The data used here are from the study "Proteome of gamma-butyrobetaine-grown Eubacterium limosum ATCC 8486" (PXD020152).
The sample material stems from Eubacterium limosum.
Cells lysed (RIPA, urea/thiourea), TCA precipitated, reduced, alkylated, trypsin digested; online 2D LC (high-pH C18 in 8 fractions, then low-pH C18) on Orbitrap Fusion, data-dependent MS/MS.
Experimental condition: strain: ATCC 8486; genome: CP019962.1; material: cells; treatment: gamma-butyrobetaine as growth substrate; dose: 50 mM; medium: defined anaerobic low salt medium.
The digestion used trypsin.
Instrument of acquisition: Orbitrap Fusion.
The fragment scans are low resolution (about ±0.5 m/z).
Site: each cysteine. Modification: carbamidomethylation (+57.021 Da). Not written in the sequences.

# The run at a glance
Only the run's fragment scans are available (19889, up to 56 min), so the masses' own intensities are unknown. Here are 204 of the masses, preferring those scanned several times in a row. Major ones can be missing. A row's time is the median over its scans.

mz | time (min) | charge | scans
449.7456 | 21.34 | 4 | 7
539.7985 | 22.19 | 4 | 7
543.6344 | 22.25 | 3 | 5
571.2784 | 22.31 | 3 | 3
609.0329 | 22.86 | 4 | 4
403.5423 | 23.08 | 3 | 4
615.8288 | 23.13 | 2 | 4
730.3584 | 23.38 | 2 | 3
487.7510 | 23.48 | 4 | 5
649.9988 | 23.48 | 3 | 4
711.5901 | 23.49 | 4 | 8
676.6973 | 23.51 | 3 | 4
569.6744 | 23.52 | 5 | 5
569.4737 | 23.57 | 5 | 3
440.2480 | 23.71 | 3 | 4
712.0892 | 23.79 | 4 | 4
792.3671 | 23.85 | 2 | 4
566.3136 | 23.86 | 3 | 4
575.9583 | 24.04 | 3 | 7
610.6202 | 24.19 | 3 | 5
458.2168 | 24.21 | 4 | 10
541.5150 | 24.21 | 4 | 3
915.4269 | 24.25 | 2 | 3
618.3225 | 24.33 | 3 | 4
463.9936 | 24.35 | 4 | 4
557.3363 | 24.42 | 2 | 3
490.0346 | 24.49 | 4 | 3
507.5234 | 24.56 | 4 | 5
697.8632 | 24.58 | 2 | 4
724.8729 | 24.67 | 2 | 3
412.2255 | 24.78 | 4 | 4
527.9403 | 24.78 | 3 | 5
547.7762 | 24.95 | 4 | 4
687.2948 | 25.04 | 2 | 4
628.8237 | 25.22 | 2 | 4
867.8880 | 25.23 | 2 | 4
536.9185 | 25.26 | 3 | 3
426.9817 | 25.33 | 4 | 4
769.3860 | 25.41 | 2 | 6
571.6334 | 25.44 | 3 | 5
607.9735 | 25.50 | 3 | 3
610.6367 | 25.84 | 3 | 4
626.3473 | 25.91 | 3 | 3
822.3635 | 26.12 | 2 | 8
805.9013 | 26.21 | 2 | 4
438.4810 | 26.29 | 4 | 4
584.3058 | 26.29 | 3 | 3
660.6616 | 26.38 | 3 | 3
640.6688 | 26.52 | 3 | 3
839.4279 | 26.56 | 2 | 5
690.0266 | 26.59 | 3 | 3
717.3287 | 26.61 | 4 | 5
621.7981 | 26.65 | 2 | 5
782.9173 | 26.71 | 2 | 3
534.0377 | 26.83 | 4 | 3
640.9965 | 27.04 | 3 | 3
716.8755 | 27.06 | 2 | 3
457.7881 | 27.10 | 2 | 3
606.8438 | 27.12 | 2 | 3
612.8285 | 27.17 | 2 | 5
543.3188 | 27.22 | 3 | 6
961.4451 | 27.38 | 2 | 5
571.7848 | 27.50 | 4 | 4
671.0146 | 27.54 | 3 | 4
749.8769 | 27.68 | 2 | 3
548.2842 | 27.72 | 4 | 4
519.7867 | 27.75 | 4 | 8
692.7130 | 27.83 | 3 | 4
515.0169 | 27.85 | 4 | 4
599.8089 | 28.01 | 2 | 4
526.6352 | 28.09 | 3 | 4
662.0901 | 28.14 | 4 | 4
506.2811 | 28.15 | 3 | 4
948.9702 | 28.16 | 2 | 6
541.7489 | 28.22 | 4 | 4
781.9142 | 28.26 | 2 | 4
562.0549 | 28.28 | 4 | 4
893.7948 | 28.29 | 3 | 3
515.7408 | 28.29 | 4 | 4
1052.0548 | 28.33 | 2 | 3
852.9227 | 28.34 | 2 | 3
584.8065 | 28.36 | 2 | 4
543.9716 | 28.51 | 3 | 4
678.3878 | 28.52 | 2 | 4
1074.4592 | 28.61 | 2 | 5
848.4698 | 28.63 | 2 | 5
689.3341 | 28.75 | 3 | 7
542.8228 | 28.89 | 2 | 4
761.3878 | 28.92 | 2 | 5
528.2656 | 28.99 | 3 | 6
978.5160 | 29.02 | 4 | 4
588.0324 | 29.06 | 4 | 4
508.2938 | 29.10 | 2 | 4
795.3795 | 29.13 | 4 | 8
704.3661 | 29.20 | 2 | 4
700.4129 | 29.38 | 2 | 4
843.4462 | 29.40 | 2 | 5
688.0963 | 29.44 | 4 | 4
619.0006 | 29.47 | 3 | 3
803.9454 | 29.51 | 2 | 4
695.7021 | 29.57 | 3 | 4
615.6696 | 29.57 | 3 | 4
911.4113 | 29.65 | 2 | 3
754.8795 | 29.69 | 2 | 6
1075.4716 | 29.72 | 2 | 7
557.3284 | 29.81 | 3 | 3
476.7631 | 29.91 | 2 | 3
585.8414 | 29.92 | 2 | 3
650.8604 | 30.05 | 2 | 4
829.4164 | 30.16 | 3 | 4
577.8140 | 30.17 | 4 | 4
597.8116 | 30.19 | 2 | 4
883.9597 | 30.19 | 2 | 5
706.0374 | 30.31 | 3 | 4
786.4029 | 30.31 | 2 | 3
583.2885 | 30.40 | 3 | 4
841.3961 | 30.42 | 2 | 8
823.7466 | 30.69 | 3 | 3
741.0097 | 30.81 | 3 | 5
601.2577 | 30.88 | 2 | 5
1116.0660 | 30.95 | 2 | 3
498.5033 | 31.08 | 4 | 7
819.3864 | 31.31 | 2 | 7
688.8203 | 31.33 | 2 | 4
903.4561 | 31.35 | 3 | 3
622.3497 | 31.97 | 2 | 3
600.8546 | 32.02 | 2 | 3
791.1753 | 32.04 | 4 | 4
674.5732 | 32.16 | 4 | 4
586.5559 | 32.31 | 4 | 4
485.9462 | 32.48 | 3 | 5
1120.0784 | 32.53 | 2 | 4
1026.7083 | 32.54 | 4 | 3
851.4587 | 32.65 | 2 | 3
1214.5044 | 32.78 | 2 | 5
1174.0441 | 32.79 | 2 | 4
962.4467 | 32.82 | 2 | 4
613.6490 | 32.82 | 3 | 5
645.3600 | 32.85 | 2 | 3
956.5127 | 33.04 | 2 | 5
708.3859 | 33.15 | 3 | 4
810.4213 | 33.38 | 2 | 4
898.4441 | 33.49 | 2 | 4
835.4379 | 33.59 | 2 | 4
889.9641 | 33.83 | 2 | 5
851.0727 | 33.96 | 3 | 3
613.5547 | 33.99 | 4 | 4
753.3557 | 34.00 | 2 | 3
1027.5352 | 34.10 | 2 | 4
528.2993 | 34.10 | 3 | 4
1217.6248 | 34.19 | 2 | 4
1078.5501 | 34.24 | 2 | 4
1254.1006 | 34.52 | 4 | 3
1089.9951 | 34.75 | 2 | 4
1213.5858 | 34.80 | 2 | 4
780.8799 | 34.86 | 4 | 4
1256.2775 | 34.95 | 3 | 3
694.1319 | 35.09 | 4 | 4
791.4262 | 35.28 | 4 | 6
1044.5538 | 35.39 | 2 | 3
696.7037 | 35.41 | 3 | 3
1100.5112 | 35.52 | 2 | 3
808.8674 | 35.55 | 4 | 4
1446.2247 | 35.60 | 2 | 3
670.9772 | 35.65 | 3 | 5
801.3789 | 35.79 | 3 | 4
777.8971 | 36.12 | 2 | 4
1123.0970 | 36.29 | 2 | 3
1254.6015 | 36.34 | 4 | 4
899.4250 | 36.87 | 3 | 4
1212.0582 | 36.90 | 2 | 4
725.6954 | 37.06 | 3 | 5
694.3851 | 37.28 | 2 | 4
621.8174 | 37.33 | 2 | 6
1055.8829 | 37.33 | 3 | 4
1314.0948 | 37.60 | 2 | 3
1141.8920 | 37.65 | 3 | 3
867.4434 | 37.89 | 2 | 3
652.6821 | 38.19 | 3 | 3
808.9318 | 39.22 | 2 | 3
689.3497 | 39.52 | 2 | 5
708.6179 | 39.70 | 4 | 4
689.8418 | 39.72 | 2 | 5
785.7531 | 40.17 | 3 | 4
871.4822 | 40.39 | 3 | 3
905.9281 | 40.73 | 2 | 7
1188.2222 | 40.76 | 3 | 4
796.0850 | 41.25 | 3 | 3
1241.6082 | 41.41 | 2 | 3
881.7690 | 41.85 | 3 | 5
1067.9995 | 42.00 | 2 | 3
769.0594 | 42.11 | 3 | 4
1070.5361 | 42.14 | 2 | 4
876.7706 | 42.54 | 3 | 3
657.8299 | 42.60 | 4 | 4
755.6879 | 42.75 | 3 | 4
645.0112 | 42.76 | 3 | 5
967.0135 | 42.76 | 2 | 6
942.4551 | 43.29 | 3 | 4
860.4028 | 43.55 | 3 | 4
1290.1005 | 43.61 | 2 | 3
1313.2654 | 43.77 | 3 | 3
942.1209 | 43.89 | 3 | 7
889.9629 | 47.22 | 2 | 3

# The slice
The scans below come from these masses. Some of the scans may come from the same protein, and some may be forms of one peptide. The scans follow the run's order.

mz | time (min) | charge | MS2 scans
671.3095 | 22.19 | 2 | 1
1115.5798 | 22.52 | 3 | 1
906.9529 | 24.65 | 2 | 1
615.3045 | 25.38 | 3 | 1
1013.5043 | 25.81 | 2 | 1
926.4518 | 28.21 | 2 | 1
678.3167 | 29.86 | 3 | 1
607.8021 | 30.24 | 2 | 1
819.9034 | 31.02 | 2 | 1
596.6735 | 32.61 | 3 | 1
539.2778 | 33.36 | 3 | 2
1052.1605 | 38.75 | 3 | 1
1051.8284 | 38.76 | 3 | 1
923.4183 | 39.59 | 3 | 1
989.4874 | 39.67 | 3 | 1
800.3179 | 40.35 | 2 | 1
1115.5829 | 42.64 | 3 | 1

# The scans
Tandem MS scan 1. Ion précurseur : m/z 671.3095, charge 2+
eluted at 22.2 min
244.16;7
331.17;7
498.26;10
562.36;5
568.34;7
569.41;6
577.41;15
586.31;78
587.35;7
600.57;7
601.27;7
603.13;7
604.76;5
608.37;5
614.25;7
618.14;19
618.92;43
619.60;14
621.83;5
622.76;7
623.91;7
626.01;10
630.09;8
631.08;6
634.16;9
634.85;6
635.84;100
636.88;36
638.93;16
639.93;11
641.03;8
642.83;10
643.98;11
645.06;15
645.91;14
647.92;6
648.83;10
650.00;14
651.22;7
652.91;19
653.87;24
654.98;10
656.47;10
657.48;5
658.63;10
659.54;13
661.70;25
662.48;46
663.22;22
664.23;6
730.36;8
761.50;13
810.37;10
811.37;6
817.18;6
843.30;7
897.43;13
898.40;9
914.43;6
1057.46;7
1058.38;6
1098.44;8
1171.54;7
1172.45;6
Labelled peaks: 244.16 -> y2 | 331.17 -> y3 | 562.36 -> y6 | 663.22 -> y7 | 810.37 -> y8 | 897.43 -> y9 | 1057.46 -> y10 | 1171.54 -> y11 | 586.31 -> y11^2+ | 635.84 -> y12^2+ | 1098.44 -> b11 | 577.41 -> y11-18^2+ | 662.48 -> precursor-18^2+ | 664.23 -> y7 isotope | 811.37 -> y8 isotope | 898.40 -> y9 isotope | 1172.45 -> y11 isotope
ID: AVNCSFTSSGSPK (99%)
From: Peptidase S8/S53 domain-containing protein (B2M23_05000, A0AAC9QSJ7)

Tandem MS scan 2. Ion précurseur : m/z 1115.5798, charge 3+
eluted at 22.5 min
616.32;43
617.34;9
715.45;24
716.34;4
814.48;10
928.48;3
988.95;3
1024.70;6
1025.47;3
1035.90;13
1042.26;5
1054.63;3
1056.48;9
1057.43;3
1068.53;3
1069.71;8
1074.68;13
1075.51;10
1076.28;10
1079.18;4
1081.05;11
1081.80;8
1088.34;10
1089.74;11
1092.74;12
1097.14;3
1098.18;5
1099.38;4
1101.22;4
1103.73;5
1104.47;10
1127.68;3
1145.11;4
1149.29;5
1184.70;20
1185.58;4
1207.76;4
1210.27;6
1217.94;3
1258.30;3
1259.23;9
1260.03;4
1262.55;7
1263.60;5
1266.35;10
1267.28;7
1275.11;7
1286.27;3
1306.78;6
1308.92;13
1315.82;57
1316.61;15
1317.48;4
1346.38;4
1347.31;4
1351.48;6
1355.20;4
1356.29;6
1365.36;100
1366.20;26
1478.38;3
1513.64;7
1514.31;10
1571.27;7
Labelled peaks: 616.32 -> y6 | 715.45 -> y7 | 814.48 -> y8 | 1056.48 -> y10 | 1127.68 -> y11 | 1184.70 -> y12 | 1042.26 -> y21^2+ | 1262.55 -> b10 | 988.95 -> b17^2+ | 1024.70 -> b18^2+ | 1081.05 -> b19^2+ | 1145.11 -> b21^2+ | 1266.35 -> b23^2+ | 1315.82 -> b24^2+ | 1365.36 -> b25^2+ | 1571.27 -> b29^2+ | 1089.74 -> y22-18^2+ | 617.34 -> y6 isotope | 1057.43 -> y10 isotope | 1185.58 -> y12 isotope | 1263.60 -> b10 isotope
ID: REEDDVYLEIPVTFAQAALGAELVVPTVDGK (90%)
From: Chaperone protein DnaJ (dnaJ, A0AAC9QTW9)

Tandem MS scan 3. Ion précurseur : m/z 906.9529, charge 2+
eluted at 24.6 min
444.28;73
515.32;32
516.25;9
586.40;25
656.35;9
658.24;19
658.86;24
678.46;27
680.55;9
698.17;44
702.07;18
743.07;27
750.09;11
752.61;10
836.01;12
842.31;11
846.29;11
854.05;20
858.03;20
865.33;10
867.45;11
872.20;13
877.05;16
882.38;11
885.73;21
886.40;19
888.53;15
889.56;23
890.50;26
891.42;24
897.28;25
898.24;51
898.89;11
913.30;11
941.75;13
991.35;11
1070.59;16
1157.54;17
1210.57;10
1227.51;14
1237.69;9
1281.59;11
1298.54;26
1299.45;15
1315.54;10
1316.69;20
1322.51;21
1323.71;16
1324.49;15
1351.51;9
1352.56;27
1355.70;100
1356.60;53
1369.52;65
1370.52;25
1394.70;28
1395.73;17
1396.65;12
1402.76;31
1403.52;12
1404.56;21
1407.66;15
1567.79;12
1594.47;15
Labelled peaks: 444.28 -> y4 | 515.32 -> y5 | 586.40 -> y6 | 1070.59 -> y10 | 1157.54 -> y11 | 1355.70 -> y13 | 678.46 -> y13^2+ | 743.07 -> y14^2+ | 836.01 -> y16^2+ | 656.35 -> b7 | 872.20 -> b9 | 1227.51 -> b12 | 1298.54 -> b13 | 1369.52 -> b14 | 1567.79 -> b16 | 1210.57 -> b12-17 | 1281.59 -> b13-17 | 1351.51 -> b14-18 | 1352.56 -> b14-17 | 898.24 -> precursor-18^2+ | 516.25 -> y5 isotope | 1299.45 -> b13 isotope | 1356.60 -> y13 isotope | 1370.52 -> b14 isotope
ID: AAADEPTSENLQAAPTVK (99%)
From: Peptidase S8/S53 domain-containing protein (B2M23_05000, A0AAC9QSJ7)

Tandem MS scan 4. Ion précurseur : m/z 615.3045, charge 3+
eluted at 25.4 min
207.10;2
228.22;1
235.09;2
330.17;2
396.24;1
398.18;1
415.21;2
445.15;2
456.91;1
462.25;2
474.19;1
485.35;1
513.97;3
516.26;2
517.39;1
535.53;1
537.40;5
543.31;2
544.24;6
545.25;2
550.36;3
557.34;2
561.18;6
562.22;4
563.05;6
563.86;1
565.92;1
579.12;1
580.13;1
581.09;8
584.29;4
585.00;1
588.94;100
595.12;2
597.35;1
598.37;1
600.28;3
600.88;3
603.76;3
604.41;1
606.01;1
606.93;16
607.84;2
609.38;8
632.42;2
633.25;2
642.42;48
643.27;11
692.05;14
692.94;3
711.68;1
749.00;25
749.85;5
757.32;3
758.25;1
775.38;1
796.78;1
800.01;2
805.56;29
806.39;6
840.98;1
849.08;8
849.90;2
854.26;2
Labelled peaks: 513.97 -> y11^2+ | 606.93 -> y13^2+ | 642.42 -> y14^2+ | 692.05 -> y15^2+ | 749.00 -> y16^2+ | 805.56 -> y17^2+ | 849.08 -> y18^2+ | 235.09 -> b2 | 561.18 -> b5 | 557.34 -> y5-17 | 757.32 -> y8-18 | 445.15 -> b4-17 | 544.24 -> b5-17 | 207.10 -> a2 | 545.25 -> b5-17 isotope | 758.25 -> y8-18 isotope
ID: FSLNVAGEGGHGSGQAEVK (99%)
From: Peptidase S8/S53 domain-containing protein (B2M23_05000, A0AAC9QSJ7)

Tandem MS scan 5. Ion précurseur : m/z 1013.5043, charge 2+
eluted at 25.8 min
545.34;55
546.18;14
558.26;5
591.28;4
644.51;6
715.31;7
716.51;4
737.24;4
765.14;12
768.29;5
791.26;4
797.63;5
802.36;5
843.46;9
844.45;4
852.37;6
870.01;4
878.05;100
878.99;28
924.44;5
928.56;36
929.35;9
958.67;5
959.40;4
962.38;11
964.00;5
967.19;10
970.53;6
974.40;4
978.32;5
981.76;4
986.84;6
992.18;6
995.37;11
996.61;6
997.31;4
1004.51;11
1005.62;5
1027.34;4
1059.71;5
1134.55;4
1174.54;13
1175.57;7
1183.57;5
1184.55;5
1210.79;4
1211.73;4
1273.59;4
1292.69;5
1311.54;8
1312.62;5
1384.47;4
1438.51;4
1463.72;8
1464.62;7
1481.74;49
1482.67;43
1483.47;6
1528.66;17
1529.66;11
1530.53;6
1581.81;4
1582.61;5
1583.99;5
Labelled peaks: 545.34 -> y5 | 715.31 -> y7 | 843.46 -> y9 | 1174.54 -> y12 | 1273.59 -> y13 | 1528.66 -> y16 | 765.14 -> y16^2+ | 878.05 -> y18^2+ | 928.56 -> y19^2+ | 852.37 -> b9 | 1183.57 -> b12 | 1311.54 -> b14 | 1481.74 -> b16 | 768.29 -> y8-18 | 1463.72 -> b16-18 | 1004.51 -> precursor-18^2+ | 546.18 -> y5 isotope | 716.51 -> y7 isotope | 844.45 -> y9 isotope | 1175.57 -> y12 isotope | 1312.62 -> b14 isotope | 1464.62 -> b16-18 isotope | 1482.67 -> b16 isotope | 1529.66 -> y16 isotope
ID: AVTPEPSAVDTDGAAVPAETK (99%)
From: Peptidase S8/S53 domain-containing protein (B2M23_05000, A0AAC9QSJ7)

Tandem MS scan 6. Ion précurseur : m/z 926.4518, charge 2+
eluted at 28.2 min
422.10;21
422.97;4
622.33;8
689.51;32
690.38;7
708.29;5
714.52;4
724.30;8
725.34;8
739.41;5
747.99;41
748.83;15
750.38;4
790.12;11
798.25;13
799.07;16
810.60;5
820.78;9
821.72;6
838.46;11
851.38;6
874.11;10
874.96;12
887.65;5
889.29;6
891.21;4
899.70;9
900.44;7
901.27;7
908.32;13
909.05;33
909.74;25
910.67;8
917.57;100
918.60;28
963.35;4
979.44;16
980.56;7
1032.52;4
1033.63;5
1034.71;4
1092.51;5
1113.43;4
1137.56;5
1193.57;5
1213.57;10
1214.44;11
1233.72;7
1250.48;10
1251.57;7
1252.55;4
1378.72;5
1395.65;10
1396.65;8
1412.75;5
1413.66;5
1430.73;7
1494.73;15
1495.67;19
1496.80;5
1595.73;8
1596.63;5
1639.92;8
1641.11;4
Labelled peaks: 422.10 -> y3 | 622.33 -> y5 | 851.38 -> y7 | 979.44 -> y8 | 1092.51 -> y9 | 1193.57 -> y10 | 1250.48 -> y11 | 1494.73 -> y13 | 747.99 -> y13^2+ | 1595.73 -> y14 | 798.25 -> y14^2+ | 1430.73 -> b13 | 1213.57 -> b11-17 | 1412.75 -> b13-18 | 917.57 -> precursor-18^2+ | 422.97 -> y3 isotope | 980.56 -> y8 isotope | 1251.57 -> y11 isotope | 1596.63 -> y14 isotope
ID: QQTPFGTIQQTTVCDK (99%)
From: Chaperone protein DnaJ (dnaJ, A0AAC9QTW9)

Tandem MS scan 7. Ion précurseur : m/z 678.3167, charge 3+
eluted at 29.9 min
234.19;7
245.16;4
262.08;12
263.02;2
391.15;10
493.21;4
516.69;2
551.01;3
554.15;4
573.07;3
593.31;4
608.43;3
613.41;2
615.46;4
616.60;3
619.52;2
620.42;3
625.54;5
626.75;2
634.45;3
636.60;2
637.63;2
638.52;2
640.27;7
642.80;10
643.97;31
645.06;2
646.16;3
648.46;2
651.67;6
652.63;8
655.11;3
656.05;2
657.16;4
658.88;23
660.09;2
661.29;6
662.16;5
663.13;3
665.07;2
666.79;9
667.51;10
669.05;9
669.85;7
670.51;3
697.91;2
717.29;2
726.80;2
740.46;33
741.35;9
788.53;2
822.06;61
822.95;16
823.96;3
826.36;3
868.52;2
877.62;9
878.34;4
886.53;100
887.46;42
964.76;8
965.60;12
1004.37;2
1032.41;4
Labelled peaks: 551.01 -> y10^2+ | 615.46 -> y11^2+ | 658.88 -> y12^2+ | 740.46 -> y13^2+ | 822.06 -> y14^2+ | 886.53 -> y15^2+ | 262.08 -> b2 | 391.15 -> b3 | 554.15 -> b4 | 717.29 -> b5 | 877.62 -> y15-18^2+ | 234.19 -> a2
ID: NFEYYSEDPYLSGHLAK (99%)
From: Glycoside hydrolase family 3 C-terminal domain-containing protein (PTZ04_15170, A0ABT5US60)

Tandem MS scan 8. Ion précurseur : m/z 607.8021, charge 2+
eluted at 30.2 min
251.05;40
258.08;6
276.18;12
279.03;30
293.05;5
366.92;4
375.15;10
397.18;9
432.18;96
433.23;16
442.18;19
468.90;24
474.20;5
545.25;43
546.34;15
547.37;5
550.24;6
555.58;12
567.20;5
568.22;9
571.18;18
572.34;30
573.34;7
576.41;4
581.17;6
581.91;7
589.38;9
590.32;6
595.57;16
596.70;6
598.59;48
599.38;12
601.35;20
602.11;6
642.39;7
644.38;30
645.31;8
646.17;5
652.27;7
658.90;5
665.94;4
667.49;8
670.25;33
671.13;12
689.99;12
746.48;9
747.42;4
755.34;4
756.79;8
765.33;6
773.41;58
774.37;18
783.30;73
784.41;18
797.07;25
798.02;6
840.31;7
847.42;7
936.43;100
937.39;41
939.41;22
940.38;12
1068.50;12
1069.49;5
Labelled peaks: 276.18 -> y2 | 375.15 -> y3 | 432.18 -> y4 | 545.25 -> y5 | 644.38 -> y6 | 773.41 -> y7 | 936.43 -> y8 | 468.90 -> y8^2+ | 550.24 -> y9^2+ | 279.03 -> b2 | 442.18 -> b3 | 571.18 -> b4 | 670.25 -> b5 | 783.30 -> b6 | 840.31 -> b7 | 939.41 -> b8 | 1068.50 -> b9 | 258.08 -> y2-18 | 652.27 -> b5-18 | 765.33 -> b6-18 | 251.05 -> a2 | 598.59 -> precursor-18^2+ | 433.23 -> y4 isotope | 546.34 -> y5 isotope | 645.31 -> y6 isotope | 671.13 -> b5 isotope | 774.37 -> y7 isotope | 784.41 -> b6 isotope | 937.39 -> y8 isotope | 940.38 -> b8 isotope | 1069.49 -> b9 isotope
ID: DYYEVLGVEK (99%)
From: Chaperone protein DnaJ (dnaJ, A0AAC9QTW9)

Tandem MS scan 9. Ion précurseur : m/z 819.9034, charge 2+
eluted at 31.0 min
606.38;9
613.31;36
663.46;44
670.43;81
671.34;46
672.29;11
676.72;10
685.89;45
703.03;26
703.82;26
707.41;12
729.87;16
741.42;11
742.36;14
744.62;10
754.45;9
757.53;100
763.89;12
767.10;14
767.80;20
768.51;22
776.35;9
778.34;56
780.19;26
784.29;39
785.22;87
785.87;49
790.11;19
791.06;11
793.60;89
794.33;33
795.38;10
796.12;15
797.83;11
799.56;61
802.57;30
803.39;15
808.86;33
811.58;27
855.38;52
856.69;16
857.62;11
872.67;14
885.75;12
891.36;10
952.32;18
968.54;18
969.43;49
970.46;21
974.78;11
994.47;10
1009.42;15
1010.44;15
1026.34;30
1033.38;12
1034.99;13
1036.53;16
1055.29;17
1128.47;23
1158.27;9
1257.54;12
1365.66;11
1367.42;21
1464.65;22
Labelled peaks: 613.31 -> y5 | 670.43 -> y6 | 741.42 -> y7 | 855.38 -> y8 | 968.54 -> y9 | 1128.47 -> y10 | 1257.54 -> y11 | 703.03 -> y12^2+ | 784.29 -> b6 | 969.43 -> b8 | 1026.34 -> b9 | 1365.66 -> b12 | 1464.65 -> b13 | 952.32 -> b8-17 | 1009.42 -> b9-17 | 970.46 -> b8 isotope
ID: AYFECINAGPEIVR (99%)
From: TetR family transcriptional regulator (B2M23_03705, A0AAC9QS25)

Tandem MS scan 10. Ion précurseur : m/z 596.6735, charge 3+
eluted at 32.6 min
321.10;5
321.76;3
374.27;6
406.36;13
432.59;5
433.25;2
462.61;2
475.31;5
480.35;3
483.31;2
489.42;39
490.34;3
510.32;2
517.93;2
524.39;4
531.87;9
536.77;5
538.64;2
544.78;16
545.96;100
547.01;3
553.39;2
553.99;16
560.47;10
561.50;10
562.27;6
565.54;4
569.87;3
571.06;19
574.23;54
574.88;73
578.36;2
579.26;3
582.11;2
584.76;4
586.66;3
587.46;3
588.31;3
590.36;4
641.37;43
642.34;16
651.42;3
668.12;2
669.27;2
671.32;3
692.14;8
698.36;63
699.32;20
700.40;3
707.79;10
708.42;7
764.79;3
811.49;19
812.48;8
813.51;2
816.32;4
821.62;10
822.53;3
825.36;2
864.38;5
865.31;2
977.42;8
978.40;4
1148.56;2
Labelled peaks: 374.27 -> y3 | 641.37 -> y6 | 698.36 -> y7 | 811.49 -> y8 | 406.36 -> y8^2+ | 553.99 -> y17^3+ | 864.38 -> b9 | 977.42 -> b10 | 489.42 -> b10^2+ | 545.96 -> b11^2+ | 574.23 -> b12^2+ | 651.42 -> b14^2+ | 707.79 -> b15^2+ | 821.62 -> b17^2+ | 642.34 -> y6 isotope | 699.32 -> y7 isotope | 865.31 -> b9 isotope | 978.40 -> b10 isotope
ID: EAHAAGVDLILGPGLNIK (98%)
From: Glycoside hydrolase family 3 C-terminal domain-containing protein (PTZ04_15170, A0ABT5US60)

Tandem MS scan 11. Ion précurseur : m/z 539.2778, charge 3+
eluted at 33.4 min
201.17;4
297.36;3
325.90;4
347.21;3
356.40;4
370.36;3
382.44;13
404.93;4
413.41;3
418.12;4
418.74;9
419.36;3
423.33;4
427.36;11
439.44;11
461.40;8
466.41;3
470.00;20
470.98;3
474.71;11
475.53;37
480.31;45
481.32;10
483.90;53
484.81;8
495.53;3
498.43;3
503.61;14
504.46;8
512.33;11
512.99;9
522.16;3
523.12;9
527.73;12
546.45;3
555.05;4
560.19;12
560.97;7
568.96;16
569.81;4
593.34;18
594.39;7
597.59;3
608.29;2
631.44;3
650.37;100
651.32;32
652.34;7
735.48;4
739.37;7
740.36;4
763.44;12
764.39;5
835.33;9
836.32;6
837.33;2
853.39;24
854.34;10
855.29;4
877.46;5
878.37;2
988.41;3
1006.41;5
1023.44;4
Labelled peaks: 423.33 -> y3 | 480.31 -> y4 | 593.34 -> y5 | 650.37 -> y6 | 763.44 -> y7 | 382.44 -> y7^2+ | 877.46 -> y8 | 439.44 -> y8^2+ | 739.37 -> b6 | 853.39 -> b7 | 427.36 -> b7^2+ | 483.90 -> b8^2+ | 1023.44 -> b9 | 512.33 -> b9^2+ | 568.96 -> b10^2+ | 608.29 -> b5-18 | 835.33 -> b7-18 | 474.71 -> b8-18^2+ | 481.32 -> y4 isotope | 594.39 -> y5 isotope | 651.32 -> y6 isotope | 740.36 -> b6 isotope | 764.39 -> y7 isotope | 854.34 -> b7 isotope | 878.37 -> y8 isotope
ID: ELHDMLNIGLGFEK (99%)
From: TfoX/Sxy family DNA transformation protein (B2M23_09015, A0A0U3GBA3)

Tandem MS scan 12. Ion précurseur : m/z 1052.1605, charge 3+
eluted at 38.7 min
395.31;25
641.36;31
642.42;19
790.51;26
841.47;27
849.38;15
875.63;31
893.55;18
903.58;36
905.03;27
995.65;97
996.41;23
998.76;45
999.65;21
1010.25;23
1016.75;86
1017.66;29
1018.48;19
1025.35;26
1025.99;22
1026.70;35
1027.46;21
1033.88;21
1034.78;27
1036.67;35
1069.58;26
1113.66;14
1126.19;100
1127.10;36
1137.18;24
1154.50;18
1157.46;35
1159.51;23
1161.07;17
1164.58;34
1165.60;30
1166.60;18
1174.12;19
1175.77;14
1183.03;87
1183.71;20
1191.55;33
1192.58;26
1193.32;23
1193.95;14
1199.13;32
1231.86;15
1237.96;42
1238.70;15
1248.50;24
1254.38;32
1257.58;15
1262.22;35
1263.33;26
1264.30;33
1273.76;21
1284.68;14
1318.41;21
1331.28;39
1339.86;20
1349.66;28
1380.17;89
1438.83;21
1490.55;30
Labelled peaks: 395.31 -> y3 | 641.36 -> y5 | 841.47 -> y7 | 1069.58 -> y19^2+ | 1183.03 -> y21^2+ | 790.51 -> b7 | 903.58 -> b8 | 1164.58 -> b10 | 1157.46 -> b21^2+ | 1257.58 -> b23^2+ | 1331.28 -> b24^2+ | 1339.86 -> y24-18^2+ | 1165.60 -> b10 isotope
ID: LEDTPAYINFPGTEDSVN[+0.9840]YGESIFVGYR (70%); alternatively LEDTPAYIN[+0.9840]FPGTEDSVNYGESIFVGYR (5%); alternatively something unlisted (25%)
From: Glycoside hydrolase family 3 C-terminal domain-containing protein (PTZ04_15170, A0ABT5US60), if the peptide is right

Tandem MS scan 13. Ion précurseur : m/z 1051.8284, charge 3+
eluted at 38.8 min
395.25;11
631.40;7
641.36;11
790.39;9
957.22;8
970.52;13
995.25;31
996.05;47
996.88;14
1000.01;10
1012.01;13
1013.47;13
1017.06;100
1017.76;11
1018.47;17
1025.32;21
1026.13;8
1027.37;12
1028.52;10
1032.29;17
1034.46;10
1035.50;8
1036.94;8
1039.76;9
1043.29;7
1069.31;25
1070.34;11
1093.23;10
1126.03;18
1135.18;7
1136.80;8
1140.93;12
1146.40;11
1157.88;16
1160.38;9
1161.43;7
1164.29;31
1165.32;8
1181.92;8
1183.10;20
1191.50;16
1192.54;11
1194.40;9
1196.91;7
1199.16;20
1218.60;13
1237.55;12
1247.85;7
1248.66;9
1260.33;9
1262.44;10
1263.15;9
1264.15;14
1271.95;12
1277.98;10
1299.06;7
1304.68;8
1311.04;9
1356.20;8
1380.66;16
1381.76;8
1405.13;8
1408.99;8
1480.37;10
Labelled peaks: 395.25 -> y3 | 641.36 -> y5 | 970.52 -> y8 | 1027.37 -> y9 | 1304.68 -> y11 | 995.25 -> y18^2+ | 1069.31 -> y19^2+ | 1126.03 -> y20^2+ | 1264.15 -> y22^2+ | 790.39 -> b7 | 1017.06 -> b9 | 1164.29 -> b10 | 631.40 -> b11^2+ | 1408.99 -> b26^2+ | 1146.40 -> b10-18 | 1191.50 -> b22-18^2+ | 1247.85 -> b23-18^2+ | 1028.52 -> y9 isotope | 1165.32 -> b10 isotope
ID: LEDTPAYINFPGTEDSVNYGESIFVGYR (90%)
From: Glycoside hydrolase family 3 C-terminal domain-containing protein (PTZ04_15170, A0ABT5US60)

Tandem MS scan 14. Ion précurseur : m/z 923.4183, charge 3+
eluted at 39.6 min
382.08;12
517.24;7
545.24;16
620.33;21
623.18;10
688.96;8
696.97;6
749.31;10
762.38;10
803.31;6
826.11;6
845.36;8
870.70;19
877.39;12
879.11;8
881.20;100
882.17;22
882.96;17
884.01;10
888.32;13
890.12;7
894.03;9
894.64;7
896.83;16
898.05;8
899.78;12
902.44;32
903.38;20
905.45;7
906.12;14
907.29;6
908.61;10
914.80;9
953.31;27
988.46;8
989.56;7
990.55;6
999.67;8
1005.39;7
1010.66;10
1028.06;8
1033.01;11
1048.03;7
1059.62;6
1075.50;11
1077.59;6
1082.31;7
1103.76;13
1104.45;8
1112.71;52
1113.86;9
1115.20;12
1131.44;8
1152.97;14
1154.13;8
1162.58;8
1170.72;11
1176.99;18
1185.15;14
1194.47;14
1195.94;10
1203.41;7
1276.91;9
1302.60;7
Labelled peaks: 620.33 -> y6 | 749.31 -> y7 | 953.31 -> y9 | 1082.31 -> y10 | 696.97 -> y12^2+ | 999.67 -> y18^2+ | 1112.71 -> y20^2+ | 1194.47 -> y21^2+ | 382.08 -> b3 | 545.24 -> b4 | 1005.39 -> b8 | 688.96 -> b12^2+ | 762.38 -> b13^2+ | 908.61 -> b15^2+ | 1010.66 -> b17^2+ | 1185.15 -> y21-18^2+ | 1131.44 -> b10-18 | 1302.60 -> b23-18^2+ | 517.24 -> a4 | 1103.76 -> b19^2+ or y20-18^2+
ID: AFYYPEFSGSNLFYEGFEGTDSLK (90%)
From: Peptidase S8/S53 domain-containing protein (B2M23_05000, A0AAC9QSJ7)

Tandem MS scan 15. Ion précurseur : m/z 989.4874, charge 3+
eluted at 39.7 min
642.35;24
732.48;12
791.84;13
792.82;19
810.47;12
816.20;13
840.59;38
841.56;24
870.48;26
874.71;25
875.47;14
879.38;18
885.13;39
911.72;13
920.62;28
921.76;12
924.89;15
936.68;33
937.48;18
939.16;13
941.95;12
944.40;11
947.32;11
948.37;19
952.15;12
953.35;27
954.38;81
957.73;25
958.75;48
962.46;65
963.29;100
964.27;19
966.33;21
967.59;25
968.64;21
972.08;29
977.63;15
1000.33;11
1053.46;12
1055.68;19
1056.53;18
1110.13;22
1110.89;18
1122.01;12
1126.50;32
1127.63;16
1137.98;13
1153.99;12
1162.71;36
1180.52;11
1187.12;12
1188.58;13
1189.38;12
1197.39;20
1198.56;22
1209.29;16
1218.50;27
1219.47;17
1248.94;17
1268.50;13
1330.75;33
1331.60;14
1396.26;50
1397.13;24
Labelled peaks: 732.48 -> y6 | 879.38 -> y7 | 966.33 -> y8 | 1126.50 -> y9 | 1197.39 -> y10 | 1268.50 -> y11 | 874.71 -> y16^2+ | 1162.71 -> y21^2+ | 642.35 -> b7 | 810.47 -> b9 | 1218.50 -> b12 | 792.82 -> b16^2+ | 885.13 -> b18^2+ | 920.62 -> b19^2+ | 1396.26 -> b27^2+ | 1180.52 -> y10-17 | 1053.46 -> b11-18 | 840.59 -> b17-18^2+ | 1330.75 -> b26-18^2+ | 948.37 -> y8-18 or y17^2+ | 1127.63 -> y9 isotope | 1219.47 -> b12 isotope
ID: IGVGDSLPATCFPPATLAACSFDESLIR with an M+1 precursor (90%)
From: Glycoside hydrolase family 3 C-terminal domain-containing protein (PTZ04_15170, A0ABT5US60)

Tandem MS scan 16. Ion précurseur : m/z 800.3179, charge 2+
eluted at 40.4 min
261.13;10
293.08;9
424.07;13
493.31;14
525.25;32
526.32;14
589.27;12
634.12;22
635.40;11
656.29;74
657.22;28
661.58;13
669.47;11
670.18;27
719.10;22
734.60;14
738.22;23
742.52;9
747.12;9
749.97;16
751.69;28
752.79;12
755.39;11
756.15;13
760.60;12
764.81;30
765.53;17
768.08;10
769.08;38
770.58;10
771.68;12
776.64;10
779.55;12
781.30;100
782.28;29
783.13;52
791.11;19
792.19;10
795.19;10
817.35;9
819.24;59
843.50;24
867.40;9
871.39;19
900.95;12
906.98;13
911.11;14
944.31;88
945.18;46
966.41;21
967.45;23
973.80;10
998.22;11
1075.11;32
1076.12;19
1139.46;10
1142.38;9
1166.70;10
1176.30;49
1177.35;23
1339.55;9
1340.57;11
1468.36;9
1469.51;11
Labelled peaks: 261.13 -> y2 | 424.07 -> y3 | 525.25 -> y4 | 656.29 -> y5 | 819.24 -> y6 | 966.41 -> y7 | 634.12 -> b5 | 781.30 -> b6 | 944.31 -> b7 | 1176.30 -> b9 | 1339.55 -> b10 | 1468.36 -> b11 | 526.32 -> y4 isotope | 657.22 -> y5 isotope | 782.28 -> b6 isotope | 945.18 -> b7 isotope | 1177.35 -> b9 isotope
ID: EDMEEFYMTYEL (99%)
From: TfoX/Sxy family DNA transformation protein (B2M23_09015, A0A0U3GBA3)

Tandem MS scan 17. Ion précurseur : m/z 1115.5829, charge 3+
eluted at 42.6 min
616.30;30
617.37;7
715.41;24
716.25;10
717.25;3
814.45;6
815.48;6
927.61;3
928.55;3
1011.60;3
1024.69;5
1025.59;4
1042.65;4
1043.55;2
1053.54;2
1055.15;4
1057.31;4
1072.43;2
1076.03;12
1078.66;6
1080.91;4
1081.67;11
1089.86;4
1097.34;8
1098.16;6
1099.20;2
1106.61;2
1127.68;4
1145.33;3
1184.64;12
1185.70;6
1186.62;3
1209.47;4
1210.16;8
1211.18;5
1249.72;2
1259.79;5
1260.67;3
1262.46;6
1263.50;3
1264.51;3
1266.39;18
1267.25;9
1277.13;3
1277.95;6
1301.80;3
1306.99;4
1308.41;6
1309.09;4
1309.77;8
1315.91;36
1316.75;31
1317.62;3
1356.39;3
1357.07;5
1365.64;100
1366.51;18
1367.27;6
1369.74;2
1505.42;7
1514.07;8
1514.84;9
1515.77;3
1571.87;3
Same precursor as scan 2, but 20 min later. Shared peaks include scan 2's b23^2+, b24^2+, b25^2+, y6, y7, y8, y11 and y12.
Labelled peaks: 616.30 -> y6 | 715.41 -> y7 | 814.45 -> y8 | 927.61 -> y9 | 1127.68 -> y11 | 1184.64 -> y12 | 1024.69 -> b18^2+ | 1266.39 -> b23^2+ | 1315.91 -> b24^2+ | 1365.64 -> b25^2+ | 617.37 -> y6 isotope | 716.25 -> y7 isotope | 1185.70 -> y12 isotope
ID: REEDDVYLEIPVTFAQAALGAELVVPTVDGK (90%)
From: Chaperone protein DnaJ (dnaJ, A0AAC9QTW9)

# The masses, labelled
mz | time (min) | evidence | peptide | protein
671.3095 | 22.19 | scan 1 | AVNCSFTSSGSPK | Peptidase S8/S53 domain-containing protein (A0AAC9QSJ7)
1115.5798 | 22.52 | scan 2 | REEDDVYLEIPVTFAQAALGAELVVPTVDGK | dnaJ
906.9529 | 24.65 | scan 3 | AAADEPTSENLQAAPTVK | Peptidase S8/S53 domain-containing protein (A0AAC9QSJ7)
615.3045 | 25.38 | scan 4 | FSLNVAGEGGHGSGQAEVK | Peptidase S8/S53 domain-containing protein (A0AAC9QSJ7)
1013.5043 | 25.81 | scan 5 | AVTPEPSAVDTDGAAVPAETK | Peptidase S8/S53 domain-containing protein (A0AAC9QSJ7)
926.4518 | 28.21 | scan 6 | QQTPFGTIQQTTVCDK | dnaJ
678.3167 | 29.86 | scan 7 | NFEYYSEDPYLSGHLAK | Glycoside hydrolase family 3 C-terminal domain-containing protein (A0ABT5US60)
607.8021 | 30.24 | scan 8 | DYYEVLGVEK | dnaJ
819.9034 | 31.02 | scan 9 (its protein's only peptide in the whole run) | AYFECINAGPEIVR | TetR family transcriptional regulator (A0AAC9QS25) (rests on one peptide)
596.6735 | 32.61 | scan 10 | EAHAAGVDLILGPGLNIK | Glycoside hydrolase family 3 C-terminal domain-containing protein (A0ABT5US60)
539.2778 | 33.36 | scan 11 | ELHDMLNIGLGFEK | TfoX/Sxy family DNA transformation protein (A0A0U3GBA3)
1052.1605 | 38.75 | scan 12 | LEDTPAYINFPGTEDSVN[+0.9840]YGESIFVGYR (uncertain) | Glycoside hydrolase family 3 C-terminal domain-containing protein (A0ABT5US60), if the peptide is right
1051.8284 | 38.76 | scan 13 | LEDTPAYINFPGTEDSVNYGESIFVGYR | Glycoside hydrolase family 3 C-terminal domain-containing protein (A0ABT5US60)
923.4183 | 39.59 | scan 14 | AFYYPEFSGSNLFYEGFEGTDSLK | Peptidase S8/S53 domain-containing protein (A0AAC9QSJ7)
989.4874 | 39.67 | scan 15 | IGVGDSLPATCFPPATLAACSFDESLIR with an M+1 precursor | Glycoside hydrolase family 3 C-terminal domain-containing protein (A0ABT5US60)
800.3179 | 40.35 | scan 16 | EDMEEFYMTYEL | TfoX/Sxy family DNA transformation protein (A0A0U3GBA3)
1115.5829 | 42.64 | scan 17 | REEDDVYLEIPVTFAQAALGAELVVPTVDGK | dnaJ

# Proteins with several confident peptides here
- Scans 1, 3, 4, 5 and 14: 5 peptides of Peptidase S8/S53 domain-containing protein (B2M23_05000, A0AAC9QSJ7). These scans cover residues 134-172, 330-342, 426-449 and 509-527 of its 1122 residues.
- Scans 2, 6, 8 and 17: 3 peptides of Chaperone protein DnaJ (dnaJ, A0AAC9QTW9). These scans cover residues 6-15, 191-206 and 279-309 of its 389 residues.
- Scans 7, 10, 13 and 15: 4 peptides of Glycoside hydrolase family 3 C-terminal domain-containing protein (PTZ04_15170, A0ABT5US60). These scans cover residues 61-88, 97-114, 122-138 and 511-538 of its 873 residues. Scan 12 may belong here too.
- Scans 11 and 16: 2 peptides of TfoX/Sxy family DNA transformation protein (B2M23_09015, A0A0U3GBA3). These scans cover residues 9-22 and 81-92 of its 92 residues.